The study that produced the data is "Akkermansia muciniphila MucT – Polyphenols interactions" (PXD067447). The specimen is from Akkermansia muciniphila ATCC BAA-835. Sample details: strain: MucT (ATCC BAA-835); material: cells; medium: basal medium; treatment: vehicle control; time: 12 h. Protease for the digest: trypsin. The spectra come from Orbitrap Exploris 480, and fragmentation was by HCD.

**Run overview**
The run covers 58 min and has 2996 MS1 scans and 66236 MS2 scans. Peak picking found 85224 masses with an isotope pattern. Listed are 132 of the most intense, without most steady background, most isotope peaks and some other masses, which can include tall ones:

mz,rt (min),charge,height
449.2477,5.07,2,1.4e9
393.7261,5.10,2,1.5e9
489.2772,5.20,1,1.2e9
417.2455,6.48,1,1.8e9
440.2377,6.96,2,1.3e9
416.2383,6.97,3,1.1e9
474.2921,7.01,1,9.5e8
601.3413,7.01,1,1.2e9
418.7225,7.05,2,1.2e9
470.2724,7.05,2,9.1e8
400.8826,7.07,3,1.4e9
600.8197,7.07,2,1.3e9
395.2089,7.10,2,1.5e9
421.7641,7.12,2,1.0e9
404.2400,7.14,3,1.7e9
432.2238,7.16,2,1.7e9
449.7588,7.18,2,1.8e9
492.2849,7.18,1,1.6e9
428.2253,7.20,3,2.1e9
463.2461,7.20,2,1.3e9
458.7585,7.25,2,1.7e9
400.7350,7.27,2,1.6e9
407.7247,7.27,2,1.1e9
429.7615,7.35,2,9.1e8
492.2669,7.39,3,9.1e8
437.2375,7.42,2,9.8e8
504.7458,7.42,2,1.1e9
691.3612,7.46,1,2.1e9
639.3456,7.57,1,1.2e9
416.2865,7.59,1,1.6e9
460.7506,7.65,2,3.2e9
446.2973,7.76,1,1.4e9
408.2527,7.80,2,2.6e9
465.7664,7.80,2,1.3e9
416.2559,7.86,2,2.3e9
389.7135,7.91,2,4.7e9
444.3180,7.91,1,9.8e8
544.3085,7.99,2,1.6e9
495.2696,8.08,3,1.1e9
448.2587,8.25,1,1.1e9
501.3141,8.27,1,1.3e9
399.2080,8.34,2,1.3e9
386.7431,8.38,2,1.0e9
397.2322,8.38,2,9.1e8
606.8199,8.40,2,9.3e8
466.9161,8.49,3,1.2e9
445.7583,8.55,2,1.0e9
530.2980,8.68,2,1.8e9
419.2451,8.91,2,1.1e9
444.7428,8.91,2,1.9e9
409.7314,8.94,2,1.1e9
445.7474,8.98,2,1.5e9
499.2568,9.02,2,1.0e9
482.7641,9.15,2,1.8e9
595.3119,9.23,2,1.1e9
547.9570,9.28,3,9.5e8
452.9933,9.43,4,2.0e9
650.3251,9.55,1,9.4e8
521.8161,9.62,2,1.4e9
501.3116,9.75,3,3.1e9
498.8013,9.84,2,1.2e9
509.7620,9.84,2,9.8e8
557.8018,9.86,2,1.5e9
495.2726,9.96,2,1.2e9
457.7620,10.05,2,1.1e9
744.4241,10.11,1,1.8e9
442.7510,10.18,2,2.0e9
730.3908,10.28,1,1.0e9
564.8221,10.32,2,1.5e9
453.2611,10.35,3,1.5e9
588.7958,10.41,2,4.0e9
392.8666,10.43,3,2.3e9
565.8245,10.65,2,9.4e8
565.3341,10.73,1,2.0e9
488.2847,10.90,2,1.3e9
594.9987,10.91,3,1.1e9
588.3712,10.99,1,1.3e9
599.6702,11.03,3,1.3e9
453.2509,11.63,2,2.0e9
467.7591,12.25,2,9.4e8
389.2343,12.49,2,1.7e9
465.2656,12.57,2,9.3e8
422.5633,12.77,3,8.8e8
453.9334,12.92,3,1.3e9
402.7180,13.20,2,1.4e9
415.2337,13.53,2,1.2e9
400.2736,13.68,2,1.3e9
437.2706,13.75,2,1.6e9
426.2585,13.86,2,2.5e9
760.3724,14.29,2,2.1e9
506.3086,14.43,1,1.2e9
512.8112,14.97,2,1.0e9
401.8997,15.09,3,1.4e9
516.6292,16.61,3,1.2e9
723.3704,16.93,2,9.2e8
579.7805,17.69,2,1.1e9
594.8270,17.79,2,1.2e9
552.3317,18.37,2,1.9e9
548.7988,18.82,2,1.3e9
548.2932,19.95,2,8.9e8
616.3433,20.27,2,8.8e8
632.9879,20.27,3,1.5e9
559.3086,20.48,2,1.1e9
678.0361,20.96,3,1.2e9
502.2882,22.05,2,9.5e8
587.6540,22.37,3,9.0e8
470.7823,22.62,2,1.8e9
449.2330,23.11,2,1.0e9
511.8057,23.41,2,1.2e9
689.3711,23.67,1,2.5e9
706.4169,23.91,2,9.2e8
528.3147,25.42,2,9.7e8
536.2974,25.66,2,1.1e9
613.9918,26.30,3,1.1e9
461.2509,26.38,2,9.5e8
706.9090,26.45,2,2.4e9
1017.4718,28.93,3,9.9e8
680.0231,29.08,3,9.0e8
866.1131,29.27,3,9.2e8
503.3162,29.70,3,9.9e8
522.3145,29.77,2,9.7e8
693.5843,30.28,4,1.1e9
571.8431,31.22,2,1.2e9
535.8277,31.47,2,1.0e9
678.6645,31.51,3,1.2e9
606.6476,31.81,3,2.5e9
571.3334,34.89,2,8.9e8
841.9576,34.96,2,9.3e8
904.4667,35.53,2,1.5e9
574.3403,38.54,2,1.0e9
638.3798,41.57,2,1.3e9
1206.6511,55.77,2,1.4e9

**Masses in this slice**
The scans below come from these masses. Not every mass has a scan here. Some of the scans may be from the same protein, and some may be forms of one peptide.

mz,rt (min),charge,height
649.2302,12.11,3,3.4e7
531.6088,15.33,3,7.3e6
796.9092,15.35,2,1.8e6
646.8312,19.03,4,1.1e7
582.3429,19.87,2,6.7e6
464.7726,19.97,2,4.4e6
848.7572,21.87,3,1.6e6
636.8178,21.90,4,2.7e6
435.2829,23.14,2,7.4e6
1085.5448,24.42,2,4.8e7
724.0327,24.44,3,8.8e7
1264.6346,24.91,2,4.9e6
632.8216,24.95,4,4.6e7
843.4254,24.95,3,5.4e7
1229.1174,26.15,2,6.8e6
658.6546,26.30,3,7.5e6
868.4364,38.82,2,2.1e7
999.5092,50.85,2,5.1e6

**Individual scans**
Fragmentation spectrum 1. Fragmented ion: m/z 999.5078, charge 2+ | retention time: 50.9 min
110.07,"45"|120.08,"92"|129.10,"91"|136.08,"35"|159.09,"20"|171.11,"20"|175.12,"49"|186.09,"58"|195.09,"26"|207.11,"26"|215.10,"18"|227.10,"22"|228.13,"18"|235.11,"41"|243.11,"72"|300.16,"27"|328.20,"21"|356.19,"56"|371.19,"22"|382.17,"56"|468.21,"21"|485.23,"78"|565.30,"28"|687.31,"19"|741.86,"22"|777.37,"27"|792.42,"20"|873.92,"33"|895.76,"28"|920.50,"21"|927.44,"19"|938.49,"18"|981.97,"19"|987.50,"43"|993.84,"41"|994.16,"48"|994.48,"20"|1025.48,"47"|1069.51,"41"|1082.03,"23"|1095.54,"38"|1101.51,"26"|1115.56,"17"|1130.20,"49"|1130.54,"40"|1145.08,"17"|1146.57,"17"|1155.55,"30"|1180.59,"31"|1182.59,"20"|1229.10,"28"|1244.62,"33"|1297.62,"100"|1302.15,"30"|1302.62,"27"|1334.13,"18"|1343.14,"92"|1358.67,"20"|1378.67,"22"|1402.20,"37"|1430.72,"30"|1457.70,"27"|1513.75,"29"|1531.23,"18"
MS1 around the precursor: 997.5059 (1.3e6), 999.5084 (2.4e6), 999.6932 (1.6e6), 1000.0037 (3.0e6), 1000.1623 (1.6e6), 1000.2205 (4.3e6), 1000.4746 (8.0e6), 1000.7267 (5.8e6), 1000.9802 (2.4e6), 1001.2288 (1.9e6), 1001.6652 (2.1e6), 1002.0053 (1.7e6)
Annotation: 159.09 -> W immonium | 186.09 -> b2 | 243.11 -> b3 | 328.20 -> a4 | 356.19 -> b4 | 468.21 -> b5-NH3 | 485.23 -> b5 | 741.86 -> b13++ | 777.37 -> b14++ | 1513.75 -> y13
What it could be:
1. NAGLEPVWKDWDAALDVV (probable)
From: Biotin and thiamin synthesis associated (Amuc_1117, B2UR58)

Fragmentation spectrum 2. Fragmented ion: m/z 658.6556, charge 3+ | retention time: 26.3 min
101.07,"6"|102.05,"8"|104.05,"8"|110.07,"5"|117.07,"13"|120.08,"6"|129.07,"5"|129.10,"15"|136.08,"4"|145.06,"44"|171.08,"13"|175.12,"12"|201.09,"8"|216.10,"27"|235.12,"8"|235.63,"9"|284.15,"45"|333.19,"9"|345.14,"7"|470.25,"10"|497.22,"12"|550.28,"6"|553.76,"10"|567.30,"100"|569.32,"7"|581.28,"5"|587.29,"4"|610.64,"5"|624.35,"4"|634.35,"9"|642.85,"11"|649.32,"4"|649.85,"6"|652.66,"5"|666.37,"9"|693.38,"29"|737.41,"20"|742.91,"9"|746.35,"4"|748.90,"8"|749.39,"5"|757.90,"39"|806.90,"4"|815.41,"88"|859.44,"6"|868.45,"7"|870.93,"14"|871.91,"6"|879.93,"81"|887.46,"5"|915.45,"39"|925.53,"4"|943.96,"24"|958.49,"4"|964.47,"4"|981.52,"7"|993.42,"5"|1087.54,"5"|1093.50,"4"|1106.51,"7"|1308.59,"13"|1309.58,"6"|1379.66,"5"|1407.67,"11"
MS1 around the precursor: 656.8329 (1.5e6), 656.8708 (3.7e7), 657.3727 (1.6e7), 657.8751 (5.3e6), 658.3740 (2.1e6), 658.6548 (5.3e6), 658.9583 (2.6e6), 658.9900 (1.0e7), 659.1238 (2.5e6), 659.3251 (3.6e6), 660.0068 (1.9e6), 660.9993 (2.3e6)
Annotation: 101.07 -> internal-GA-CO | 102.05 -> E immonium | 104.05 -> M immonium | 110.07 -> H immonium | 117.07 -> a2 | 120.08 -> F immonium | 129.07 -> internal-GA | 145.06 -> b2 | 175.12 -> y1 | 201.09 -> internal-AE | 216.10 -> b3 | 235.12 -> internal-PH | 235.63 -> y4++ | 284.15 -> y5++ | 333.19 -> y3 | 345.14 -> b4 | 470.25 -> y4 | 497.22 -> b9++ | 550.28 -> y5-NH3 | 553.76 -> b10++ | 567.30 -> y5 | 569.32 -> y10++ | 642.85 -> y11++ | 666.37 -> y6 | 693.38 -> y12++ | 737.41 -> y7 | 749.39 -> y13-NH3++ | 757.90 -> y13++ | 806.90 -> y14-NH3++ | 815.41 -> y14++ | 868.45 -> y8 | 870.93 -> y15-H2O++ | 879.93 -> y15++ | 915.45 -> y16++ | 943.96 -> y17++ | 981.52 -> y9 | 993.42 -> b9 | 1106.51 -> b10 | 1308.59 -> b12 | 1379.66 -> a13 | 1407.67 -> b13
What it could be:
1. SGAEDETFRLMAVPHASR (confident)
From: Glycosyl transferase family 2 (Amuc_0757, B2UQ58)

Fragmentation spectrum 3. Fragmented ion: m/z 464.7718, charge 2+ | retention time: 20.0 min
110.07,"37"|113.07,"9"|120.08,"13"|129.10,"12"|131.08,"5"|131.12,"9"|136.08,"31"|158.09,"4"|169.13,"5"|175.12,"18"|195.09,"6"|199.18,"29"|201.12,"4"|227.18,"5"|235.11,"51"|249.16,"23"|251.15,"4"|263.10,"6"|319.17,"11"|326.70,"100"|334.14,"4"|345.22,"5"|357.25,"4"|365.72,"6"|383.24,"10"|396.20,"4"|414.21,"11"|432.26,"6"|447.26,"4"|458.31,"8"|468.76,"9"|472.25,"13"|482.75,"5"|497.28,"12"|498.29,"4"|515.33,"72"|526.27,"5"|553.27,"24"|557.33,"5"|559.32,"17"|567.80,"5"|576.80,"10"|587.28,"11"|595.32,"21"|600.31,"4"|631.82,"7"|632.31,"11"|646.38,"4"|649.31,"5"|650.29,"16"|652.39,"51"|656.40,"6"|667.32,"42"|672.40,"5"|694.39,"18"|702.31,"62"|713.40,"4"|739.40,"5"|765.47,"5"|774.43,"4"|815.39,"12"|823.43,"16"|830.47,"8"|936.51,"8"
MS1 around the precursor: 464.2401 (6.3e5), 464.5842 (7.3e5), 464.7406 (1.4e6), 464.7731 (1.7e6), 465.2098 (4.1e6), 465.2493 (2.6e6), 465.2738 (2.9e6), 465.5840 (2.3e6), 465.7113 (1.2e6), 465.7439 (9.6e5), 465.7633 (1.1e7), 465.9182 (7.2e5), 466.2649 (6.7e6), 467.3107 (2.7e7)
Annotation: 110.07 -> H immonium | 136.08 -> Y immonium | 158.09 -> y1-NH3 | 175.12 -> y1 | 195.09 -> internal-HG | 249.16 -> a2 | 251.15 -> internal-LH | 326.70 -> y6++ | 345.22 -> y3 | 383.24 -> y7++ | 396.20 -> b3-H2O | 414.21 -> b3 | 458.31 -> y4 | 515.33 -> y5 | 652.39 -> y6 | 765.47 -> y7
What it could be:
1. YLHGLGLR (confident)
From: Biotin and thiamin synthesis associated (Amuc_1117, B2UR58)
Looks chimeric with: LQTDLEVYKER/3 at m/z 465.25, with 432.26 -> y3 | 595.32 -> y4 | 694.39 -> y5 | 823.43 -> y6 | 936.51 -> y7

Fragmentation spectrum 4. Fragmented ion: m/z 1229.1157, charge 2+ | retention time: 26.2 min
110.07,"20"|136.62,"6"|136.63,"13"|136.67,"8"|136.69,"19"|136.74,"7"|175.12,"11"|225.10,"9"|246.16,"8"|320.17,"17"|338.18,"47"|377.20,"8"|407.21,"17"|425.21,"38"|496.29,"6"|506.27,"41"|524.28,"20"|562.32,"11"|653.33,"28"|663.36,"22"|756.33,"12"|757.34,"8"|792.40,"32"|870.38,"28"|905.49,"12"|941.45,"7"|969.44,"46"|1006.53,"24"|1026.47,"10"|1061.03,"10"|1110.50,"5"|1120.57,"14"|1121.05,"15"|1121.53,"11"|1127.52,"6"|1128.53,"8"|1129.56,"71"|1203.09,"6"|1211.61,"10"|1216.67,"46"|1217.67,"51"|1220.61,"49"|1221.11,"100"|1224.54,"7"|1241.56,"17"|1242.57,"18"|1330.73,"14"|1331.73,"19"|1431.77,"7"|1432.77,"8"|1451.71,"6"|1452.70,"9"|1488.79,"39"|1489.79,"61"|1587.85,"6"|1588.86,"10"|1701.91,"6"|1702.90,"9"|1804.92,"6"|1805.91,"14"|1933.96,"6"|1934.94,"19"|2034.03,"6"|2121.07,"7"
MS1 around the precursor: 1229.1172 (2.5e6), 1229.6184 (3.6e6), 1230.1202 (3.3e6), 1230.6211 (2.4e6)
Annotation: 110.07 -> H immonium | 175.12 -> y1 | 225.10 -> internal-HS | 246.16 -> y2 | 320.17 -> b3-H2O | 338.18 -> b3 | 377.20 -> y3 | 407.21 -> b4-H2O | 425.21 -> b4 | 506.27 -> b5-H2O | 524.28 -> b5 | 562.32 -> y5 | 653.33 -> b6 | 663.36 -> y6 | 756.33 -> b7 | 792.40 -> y7 | 870.38 -> b8 | 905.49 -> y8 | 941.45 -> a9 | 969.44 -> b9 | 1006.53 -> y9 | 1026.47 -> b10 | 1110.50 -> b11-NH3 | 1127.52 -> b11 | 1128.53 -> b11 iso1 | 1216.67 -> y11 | 1217.67 -> y11 iso1 | 1220.61 -> precursor-NH3++ | 1221.11 -> precursor-NH3++ iso1 | 1224.54 -> b12-NH3 | 1241.56 -> b12 | 1242.57 -> b12 iso1 | 1330.73 -> y12 | 1331.73 -> y12 iso1 | 1431.77 -> y13 | 1432.77 -> y13 iso1 | 1451.71 -> b14 | 1452.70 -> b14 iso1 | 1488.79 -> y14 | 1489.79 -> y14 iso1 | 1587.85 -> y15 | 1588.86 -> y15 iso1 | 1701.91 -> y16 | 1702.90 -> y16 iso1 | 1804.92 -> y17 | 1933.96 -> y18 | 1934.94 -> b19-H2O
What it could be:
1. SIHSVECNVGTNPITIETGKMAR (confident)
From: Polyribonucleotide nucleotidyltransferase (pnp, B2UNA9)

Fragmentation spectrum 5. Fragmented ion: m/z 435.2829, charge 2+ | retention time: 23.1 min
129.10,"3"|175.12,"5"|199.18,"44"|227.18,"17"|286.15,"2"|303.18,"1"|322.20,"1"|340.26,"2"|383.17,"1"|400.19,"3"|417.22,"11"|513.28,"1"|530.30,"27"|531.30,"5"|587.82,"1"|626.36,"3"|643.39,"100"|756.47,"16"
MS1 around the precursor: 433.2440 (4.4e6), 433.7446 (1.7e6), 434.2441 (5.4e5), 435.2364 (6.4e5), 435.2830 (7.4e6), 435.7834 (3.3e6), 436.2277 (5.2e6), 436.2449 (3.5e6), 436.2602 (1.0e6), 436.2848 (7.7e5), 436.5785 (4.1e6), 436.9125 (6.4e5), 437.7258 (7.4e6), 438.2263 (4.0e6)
Annotation: 175.12 -> y1 | 199.18 -> a2 | 227.18 -> b2 | 286.15 -> y2-NH3 | 303.18 -> y2 | 322.20 -> y5++ | 340.26 -> b3 | 400.19 -> y3-NH3 | 417.22 -> y3 | 513.28 -> y4-NH3 | 530.30 -> y4 | 626.36 -> y5-NH3 | 643.39 -> y5 | 756.47 -> y6
What it could be:
1. IILLNQR (confident)
From: Glycosyl transferase family 2 (Amuc_0757, B2UQ58)

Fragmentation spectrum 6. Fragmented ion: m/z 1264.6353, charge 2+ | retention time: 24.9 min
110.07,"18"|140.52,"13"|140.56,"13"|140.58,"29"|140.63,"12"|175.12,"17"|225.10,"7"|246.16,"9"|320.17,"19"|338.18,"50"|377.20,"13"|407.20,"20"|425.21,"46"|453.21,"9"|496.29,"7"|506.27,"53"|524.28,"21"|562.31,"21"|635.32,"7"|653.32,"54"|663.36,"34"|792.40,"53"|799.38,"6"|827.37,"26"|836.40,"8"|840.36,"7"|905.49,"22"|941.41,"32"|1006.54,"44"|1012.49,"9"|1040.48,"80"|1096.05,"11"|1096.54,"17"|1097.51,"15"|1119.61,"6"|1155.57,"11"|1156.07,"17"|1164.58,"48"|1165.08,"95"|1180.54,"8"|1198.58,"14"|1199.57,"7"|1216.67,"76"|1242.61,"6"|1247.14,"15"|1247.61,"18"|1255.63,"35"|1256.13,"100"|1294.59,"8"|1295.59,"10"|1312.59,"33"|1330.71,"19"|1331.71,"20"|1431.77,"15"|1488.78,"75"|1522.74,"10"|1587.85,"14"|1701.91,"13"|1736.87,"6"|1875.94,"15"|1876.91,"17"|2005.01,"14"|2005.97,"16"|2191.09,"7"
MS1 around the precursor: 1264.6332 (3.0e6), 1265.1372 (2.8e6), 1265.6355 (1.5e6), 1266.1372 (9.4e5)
Compared with scan 4, the neutral mass is about 71.04 Da heavier. Shared peaks include that scan's y8, y9, y11, y12, y13, y14, y15 and y16. Moved by the same mass: that scan's b7 to 827.37, b8 to 941.41, b9 to 1040.48, b10 to 1097.51, b12 to 1312.59.
Annotation: 110.07 -> H immonium | 175.12 -> y1 | 225.10 -> internal-HS | 246.16 -> y2 | 320.17 -> b3-H2O | 338.18 -> b3 | 377.20 -> y3 | 407.20 -> b4-H2O | 425.21 -> b4 | 453.21 -> internal-HSVE | 496.29 -> a5 | 506.27 -> b5-H2O | 524.28 -> b5 | 562.31 -> y5 | 635.32 -> b6-H2O | 653.32 -> b6 | 663.36 -> y6 | 792.40 -> y7 | 799.38 -> a7 | 827.37 -> b7 | 905.49 -> y8 | 941.41 -> b8 | 1006.54 -> y9 | 1012.49 -> b19++ | 1040.48 -> b9 | 1096.05 -> y20++ | 1096.54 -> y20++ iso1 | 1097.51 -> b10 | 1119.61 -> y10 | 1155.57 -> y21-H2O++ | 1156.07 -> y21-NH3++ | 1164.58 -> y21++ | 1165.08 -> y21++ iso1 | 1180.54 -> b11-H2O | 1216.67 -> y11 | 1255.63 -> precursor-H2O++ | 1256.13 -> precursor-NH3++ | 1294.59 -> b12-H2O | 1295.59 -> b12-H2O iso1 | 1312.59 -> b12 | 1330.71 -> y12 | 1331.71 -> y12 iso1 | 1431.77 -> y13 | 1488.78 -> y14 | 1522.74 -> b14 | 1587.85 -> y15 | 1701.91 -> y16 | 1736.87 -> b16 | 1875.94 -> y17 | 2005.97 -> b19-H2O | 2191.09 -> y20
What it could be:
1. SIHSVEC[Propionamide]NVGTNPITIETGKMAR (probable)
From: Polyribonucleotide nucleotidyltransferase (pnp, B2UNA9)

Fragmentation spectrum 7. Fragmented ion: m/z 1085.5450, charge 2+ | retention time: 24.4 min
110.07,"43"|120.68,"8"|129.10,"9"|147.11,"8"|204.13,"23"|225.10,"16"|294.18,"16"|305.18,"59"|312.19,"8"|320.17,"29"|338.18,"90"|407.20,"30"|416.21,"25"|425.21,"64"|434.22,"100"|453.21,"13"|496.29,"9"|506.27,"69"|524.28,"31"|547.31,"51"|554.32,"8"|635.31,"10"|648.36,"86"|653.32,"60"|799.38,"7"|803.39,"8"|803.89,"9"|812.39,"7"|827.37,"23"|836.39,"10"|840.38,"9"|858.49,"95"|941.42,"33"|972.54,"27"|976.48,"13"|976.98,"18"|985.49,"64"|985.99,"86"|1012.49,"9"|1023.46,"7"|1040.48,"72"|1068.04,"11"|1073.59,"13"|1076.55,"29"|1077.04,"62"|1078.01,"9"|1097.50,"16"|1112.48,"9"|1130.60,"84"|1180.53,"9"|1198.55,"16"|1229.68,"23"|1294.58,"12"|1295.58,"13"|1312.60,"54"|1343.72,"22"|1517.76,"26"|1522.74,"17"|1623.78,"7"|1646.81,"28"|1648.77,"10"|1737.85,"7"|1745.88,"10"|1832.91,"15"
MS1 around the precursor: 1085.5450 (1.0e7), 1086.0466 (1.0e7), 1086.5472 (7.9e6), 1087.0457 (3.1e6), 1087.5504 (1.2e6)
Against scan 6, this peptide measures about 358.18 Da lighter. Shared peaks include that scan's b6, b7, b8, b9, b10, b12, b14 and b19++. Moved by the same mass: that scan's y5 to 204.13 (y2 here), y6 to 305.18 (y3 here), y7 to 434.22 (y4 here), y8 to 547.31 (y5 here), y9 to 648.36 (y6 here).
Annotation: 110.07 -> H immonium | 129.10 -> y1-H2O | 147.11 -> y1 | 204.13 -> y2 | 225.10 -> internal-HS | 294.18 -> internal-PIT-H2O | 305.18 -> y3 | 312.19 -> internal-PIT | 320.17 -> b3-H2O | 338.18 -> b3 | 407.20 -> b4-H2O | 416.21 -> y4-H2O | 425.21 -> b4 | 434.22 -> y4 | 453.21 -> internal-HSVE | 496.29 -> a5 | 506.27 -> b5-H2O | 524.28 -> b5 | 547.31 -> y5 | 635.31 -> b6-H2O | 648.36 -> y6 | 653.32 -> b6 | 799.38 -> a7 | 803.39 -> b15-H2O++ | 803.89 -> b15-NH3++ | 812.39 -> b15++ | 827.37 -> b7 | 858.49 -> y8 | 941.42 -> b8 | 972.54 -> y9 | 976.48 -> y18-H2O++ | 976.98 -> y18-NH3++ | 985.49 -> y18++ | 985.99 -> y18++ iso1 | 1012.49 -> b19++ | 1023.46 -> b9-NH3 | 1040.48 -> b9 | 1073.59 -> y10 | 1077.04 -> precursor-NH3++ | 1097.50 -> b10 | 1130.60 -> y11 | 1180.53 -> b11-H2O | 1198.55 -> b11 | 1229.68 -> y12 | 1294.58 -> b12-H2O | 1295.58 -> b12-H2O iso1 | 1312.60 -> b12 | 1343.72 -> y13 | 1517.76 -> y14 | 1522.74 -> b14 | 1623.78 -> b15 | 1646.81 -> y15 | 1745.88 -> y16 | 1832.91 -> y17
What it could be:
1. SIHSVEC[Propionamide]NVGTNPITIETGK (probable)
From: Polyribonucleotide nucleotidyltransferase (pnp, B2UNA9)

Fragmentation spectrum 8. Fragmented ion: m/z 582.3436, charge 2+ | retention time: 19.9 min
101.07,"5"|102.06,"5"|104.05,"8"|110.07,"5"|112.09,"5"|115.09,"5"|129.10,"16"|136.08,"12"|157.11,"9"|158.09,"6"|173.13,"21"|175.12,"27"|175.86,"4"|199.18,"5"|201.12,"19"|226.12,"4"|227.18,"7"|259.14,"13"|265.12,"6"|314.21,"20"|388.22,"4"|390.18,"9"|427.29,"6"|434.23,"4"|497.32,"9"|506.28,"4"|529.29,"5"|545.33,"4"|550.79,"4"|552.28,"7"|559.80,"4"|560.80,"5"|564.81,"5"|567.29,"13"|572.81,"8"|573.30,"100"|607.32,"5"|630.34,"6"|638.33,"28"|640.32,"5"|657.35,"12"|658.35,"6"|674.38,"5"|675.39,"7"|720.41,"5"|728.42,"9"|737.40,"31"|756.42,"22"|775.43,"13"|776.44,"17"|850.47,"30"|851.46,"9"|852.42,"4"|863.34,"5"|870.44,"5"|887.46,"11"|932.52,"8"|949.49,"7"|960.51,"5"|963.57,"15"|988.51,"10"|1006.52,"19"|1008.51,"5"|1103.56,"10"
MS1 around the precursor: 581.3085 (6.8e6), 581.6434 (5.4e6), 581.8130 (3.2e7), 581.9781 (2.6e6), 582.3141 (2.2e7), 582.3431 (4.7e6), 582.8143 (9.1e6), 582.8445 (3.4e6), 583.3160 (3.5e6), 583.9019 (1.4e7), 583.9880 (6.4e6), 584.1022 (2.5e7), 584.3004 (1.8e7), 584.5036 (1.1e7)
Annotation: 102.06 -> E immonium | 110.07 -> H immonium | 129.10 -> y1-H2O | 173.13 -> a2 | 201.12 -> b2 | 314.21 -> b3 | 427.29 -> b4 | 567.29 -> y5 | 638.33 -> y6 | 737.40 -> y7 | 850.47 -> y8 | 963.57 -> y9
What it could be:
1. SILLVAGEHPK (confident)
From: Biotin and thiamin synthesis associated (Amuc_1117, B2UR58)
Looks chimeric with: RGVCLQVMTR/2 at m/z 581.81, with 175.12 -> y1 | 506.28 -> y4 | 529.29 -> b5 | 657.35 -> b6 | 756.42 -> b7 | 887.46 -> b8 | 949.49 -> y8 | 1006.52 -> y9

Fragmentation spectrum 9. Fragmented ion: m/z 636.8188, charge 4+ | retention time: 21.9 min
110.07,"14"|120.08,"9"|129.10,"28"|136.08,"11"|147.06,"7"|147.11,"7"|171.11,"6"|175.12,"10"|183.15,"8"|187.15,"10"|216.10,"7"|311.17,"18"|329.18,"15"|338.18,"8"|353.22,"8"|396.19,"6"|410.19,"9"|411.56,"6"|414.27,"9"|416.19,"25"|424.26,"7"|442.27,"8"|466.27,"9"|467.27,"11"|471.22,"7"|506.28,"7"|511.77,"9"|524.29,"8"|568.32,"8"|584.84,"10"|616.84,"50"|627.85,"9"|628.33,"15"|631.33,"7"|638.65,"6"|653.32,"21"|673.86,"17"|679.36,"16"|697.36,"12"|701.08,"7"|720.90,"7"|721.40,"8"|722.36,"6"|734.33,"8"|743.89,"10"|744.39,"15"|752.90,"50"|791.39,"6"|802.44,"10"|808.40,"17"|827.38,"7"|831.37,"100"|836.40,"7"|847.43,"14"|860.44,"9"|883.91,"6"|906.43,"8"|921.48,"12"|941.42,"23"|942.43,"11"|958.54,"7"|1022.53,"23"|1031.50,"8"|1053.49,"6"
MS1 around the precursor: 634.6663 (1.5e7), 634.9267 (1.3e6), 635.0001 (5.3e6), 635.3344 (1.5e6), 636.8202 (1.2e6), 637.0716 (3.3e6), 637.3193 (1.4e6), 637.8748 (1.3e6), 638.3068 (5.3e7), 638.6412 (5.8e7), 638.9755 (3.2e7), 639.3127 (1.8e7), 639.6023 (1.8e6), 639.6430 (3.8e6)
Against scan 6, the neutral mass is about 15.99 Da heavier. The peaks in common include scan 6's b3, b5, b6, b7, b8 and y1. Moved by the same mass: scan 6's y6 to 679.36, y7 to 808.40, y8 to 921.48, y9 to 1022.53.
Annotation: 110.07 -> H immonium | 175.12 -> y1 | 216.10 -> internal-TN | 338.18 -> b3 | 396.19 -> y7-NH3++ | 411.56 -> y11+++ | 471.22 -> b8++ | 506.28 -> b5-H2O | 511.77 -> y9++ | 524.29 -> b5 | 568.32 -> y10++ | 584.84 -> y11-CH4SO++ | 616.84 -> y11++ | 631.33 -> y17+++ | 653.32 -> b6 | 673.86 -> y12++ | 679.36 -> y6 | 720.90 -> y14-CH4SO++ | 721.40 -> y14-CH4SO++ iso1 | 743.89 -> y14-H2O++ | 744.39 -> y14-NH3++ | 752.90 -> y14++ | 791.39 -> y7-NH3 | 802.44 -> y15++ | 808.40 -> y7 | 827.38 -> b7 | 860.44 -> b16-NH3++ | 921.48 -> y8 | 941.42 -> b8 | 958.54 -> y9-CH4SO | 1022.53 -> y9
What it could be:
1. SIHSVEC[Propionamide]NVGTNPITIETGKM[Oxidation]AR (probable)
From: Polyribonucleotide nucleotidyltransferase (pnp, B2UNA9)

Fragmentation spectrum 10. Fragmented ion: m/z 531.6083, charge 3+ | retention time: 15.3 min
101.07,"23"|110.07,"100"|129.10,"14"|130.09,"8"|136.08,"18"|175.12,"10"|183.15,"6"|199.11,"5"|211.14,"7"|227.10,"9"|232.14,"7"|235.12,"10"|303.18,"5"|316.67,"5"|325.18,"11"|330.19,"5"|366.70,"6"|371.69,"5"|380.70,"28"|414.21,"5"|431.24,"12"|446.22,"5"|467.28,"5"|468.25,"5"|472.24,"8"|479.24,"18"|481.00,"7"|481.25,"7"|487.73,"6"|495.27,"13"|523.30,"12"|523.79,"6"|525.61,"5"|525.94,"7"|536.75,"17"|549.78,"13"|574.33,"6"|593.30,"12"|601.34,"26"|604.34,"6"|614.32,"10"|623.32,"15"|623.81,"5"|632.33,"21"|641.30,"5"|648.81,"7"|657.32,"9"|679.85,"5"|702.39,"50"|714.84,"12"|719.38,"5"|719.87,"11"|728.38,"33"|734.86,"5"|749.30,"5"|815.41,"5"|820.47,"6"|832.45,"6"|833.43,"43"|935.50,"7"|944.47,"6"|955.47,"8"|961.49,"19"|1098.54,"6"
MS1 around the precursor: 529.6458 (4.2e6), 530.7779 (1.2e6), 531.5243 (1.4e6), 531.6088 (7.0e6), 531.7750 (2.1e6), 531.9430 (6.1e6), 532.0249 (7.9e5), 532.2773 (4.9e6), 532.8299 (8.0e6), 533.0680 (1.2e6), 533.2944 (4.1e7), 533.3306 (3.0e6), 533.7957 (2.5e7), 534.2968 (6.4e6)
Annotation: 101.07 -> Q immonium | 110.07 -> H immonium | 175.12 -> y1 | 183.15 -> internal-PL-CO | 211.14 -> internal-PL | 235.12 -> b2 | 303.18 -> y2 | 316.67 -> b5++ | 330.19 -> b3-H2O | 371.69 -> b6-H2O++ | 380.70 -> b6++ | 414.21 -> y3-NH3 | 431.24 -> y3 | 446.22 -> b7++ | 467.28 -> a4 | 472.24 -> y8-H2O++ | 481.25 -> y8++ | 487.73 -> b8-H2O++ | 495.27 -> b4 | 525.61 -> precursor-H2O+++ | 525.94 -> precursor-NH3+++ | 549.78 -> y9++ | 601.34 -> y5 | 604.34 -> a5 | 614.32 -> b5-H2O | 632.33 -> b5 | 679.85 -> y11++ | 702.39 -> y6 | 719.38 -> y12-H2O++ | 719.87 -> y12-NH3++ | 728.38 -> y12++ | 815.41 -> y7-H2O | 833.43 -> y7 | 944.47 -> y8-NH3 | 961.49 -> y8 | 1098.54 -> y9
What it could be:
1. HPLFHQMTAVQQR (confident)
From: Glycosyl transferase family 2 (Amuc_0757, B2UQ58)

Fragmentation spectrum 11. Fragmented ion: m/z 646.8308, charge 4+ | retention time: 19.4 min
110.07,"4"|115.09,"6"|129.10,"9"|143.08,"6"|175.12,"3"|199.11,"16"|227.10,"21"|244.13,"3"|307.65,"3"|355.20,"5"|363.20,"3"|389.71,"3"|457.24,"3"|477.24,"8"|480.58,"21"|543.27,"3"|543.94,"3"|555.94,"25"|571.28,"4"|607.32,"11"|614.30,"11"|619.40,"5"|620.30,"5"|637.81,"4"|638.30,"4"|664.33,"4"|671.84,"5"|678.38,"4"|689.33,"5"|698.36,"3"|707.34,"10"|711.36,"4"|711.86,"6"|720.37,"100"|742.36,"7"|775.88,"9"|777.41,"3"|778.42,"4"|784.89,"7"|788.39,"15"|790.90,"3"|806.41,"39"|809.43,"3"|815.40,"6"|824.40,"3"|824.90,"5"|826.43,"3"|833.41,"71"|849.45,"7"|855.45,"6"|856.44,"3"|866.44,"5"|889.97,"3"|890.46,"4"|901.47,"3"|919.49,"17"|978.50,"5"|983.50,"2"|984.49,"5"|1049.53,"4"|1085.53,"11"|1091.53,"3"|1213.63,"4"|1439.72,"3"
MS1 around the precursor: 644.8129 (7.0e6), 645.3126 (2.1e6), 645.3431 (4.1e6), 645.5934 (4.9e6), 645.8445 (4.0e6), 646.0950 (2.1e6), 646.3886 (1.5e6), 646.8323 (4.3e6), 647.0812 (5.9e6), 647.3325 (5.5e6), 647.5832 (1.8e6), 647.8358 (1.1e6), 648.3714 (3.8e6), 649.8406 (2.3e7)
Annotation: 110.07 -> H immonium | 175.12 -> y1 | 698.36 -> b7 | 777.41 -> b8-H2O | 809.43 -> y22+++ | 815.40 -> y14-H2O++ | 824.40 -> y14++ | 824.90 -> y14++ iso1 | 866.44 -> b9 | 919.49 -> b10-H2O | 1049.53 -> y19-NH3++ | 1213.63 -> y22++
What it could be:
1. ASTPLDLPAAGYEIHHGVTRHEGR (possible)
From: Cobyric acid synthase (cobQ, A0A2N8HCD3), if the peptide is right

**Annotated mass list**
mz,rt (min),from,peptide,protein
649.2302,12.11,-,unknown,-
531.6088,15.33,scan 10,HPLFHQMTAVQQR,Glycosyl transferase family 2 (B2UQ58)
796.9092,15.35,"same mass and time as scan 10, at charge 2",HPLFHQMTAVQQR,Glycosyl transferase family 2 (B2UQ58)
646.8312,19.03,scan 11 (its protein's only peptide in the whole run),ASTPLDLPAAGYEIHHGVTRHEGR (uncertain),"cobQ, if the peptide is right (rests on one peptide)"
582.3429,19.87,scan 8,SILLVAGEHPK,Biotin and thiamin synthesis associated (B2UR58)
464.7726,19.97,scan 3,YLHGLGLR,Biotin and thiamin synthesis associated (B2UR58)
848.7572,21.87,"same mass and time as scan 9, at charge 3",SIHSVEC[Propionamide]NVGTNPITIETGKM[Oxidation]AR,pnp
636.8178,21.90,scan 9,SIHSVEC[Propionamide]NVGTNPITIETGKM[Oxidation]AR,pnp
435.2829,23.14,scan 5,IILLNQR,Glycosyl transferase family 2 (B2UQ58)
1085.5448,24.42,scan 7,SIHSVEC[Propionamide]NVGTNPITIETGK,pnp
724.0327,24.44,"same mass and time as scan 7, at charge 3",SIHSVEC[Propionamide]NVGTNPITIETGK,pnp
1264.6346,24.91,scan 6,SIHSVEC[Propionamide]NVGTNPITIETGKMAR,pnp
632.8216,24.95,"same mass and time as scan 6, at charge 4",SIHSVEC[Propionamide]NVGTNPITIETGKMAR,pnp
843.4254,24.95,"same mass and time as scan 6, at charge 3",SIHSVEC[Propionamide]NVGTNPITIETGKMAR,pnp
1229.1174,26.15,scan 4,SIHSVECNVGTNPITIETGKMAR,pnp
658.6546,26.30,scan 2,SGAEDETFRLMAVPHASR,Glycosyl transferase family 2 (B2UQ58)
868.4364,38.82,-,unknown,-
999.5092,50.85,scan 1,NAGLEPVWKDWDAALDVV,Biotin and thiamin synthesis associated (B2UR58)

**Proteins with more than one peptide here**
- Scans 1, 3 and 8: 3 peptides of Biotin and thiamin synthesis associated (Amuc_1117, B2UR58). These scans cover residues 95-113 and 361-378 of its 378 residues.
- Scans 2, 5 and 10: 3 peptides of Glycosyl transferase family 2 (Amuc_0757, B2UQ58). These scans cover residues 60-66, 186-203 and 274-286 of its 384 residues.
- Scans 4, 6, 7 and 9: 2 peptides of Polyribonucleotide nucleotidyltransferase (pnp, B2UNA9). These scans cover residues 2-24 of its 714 residues.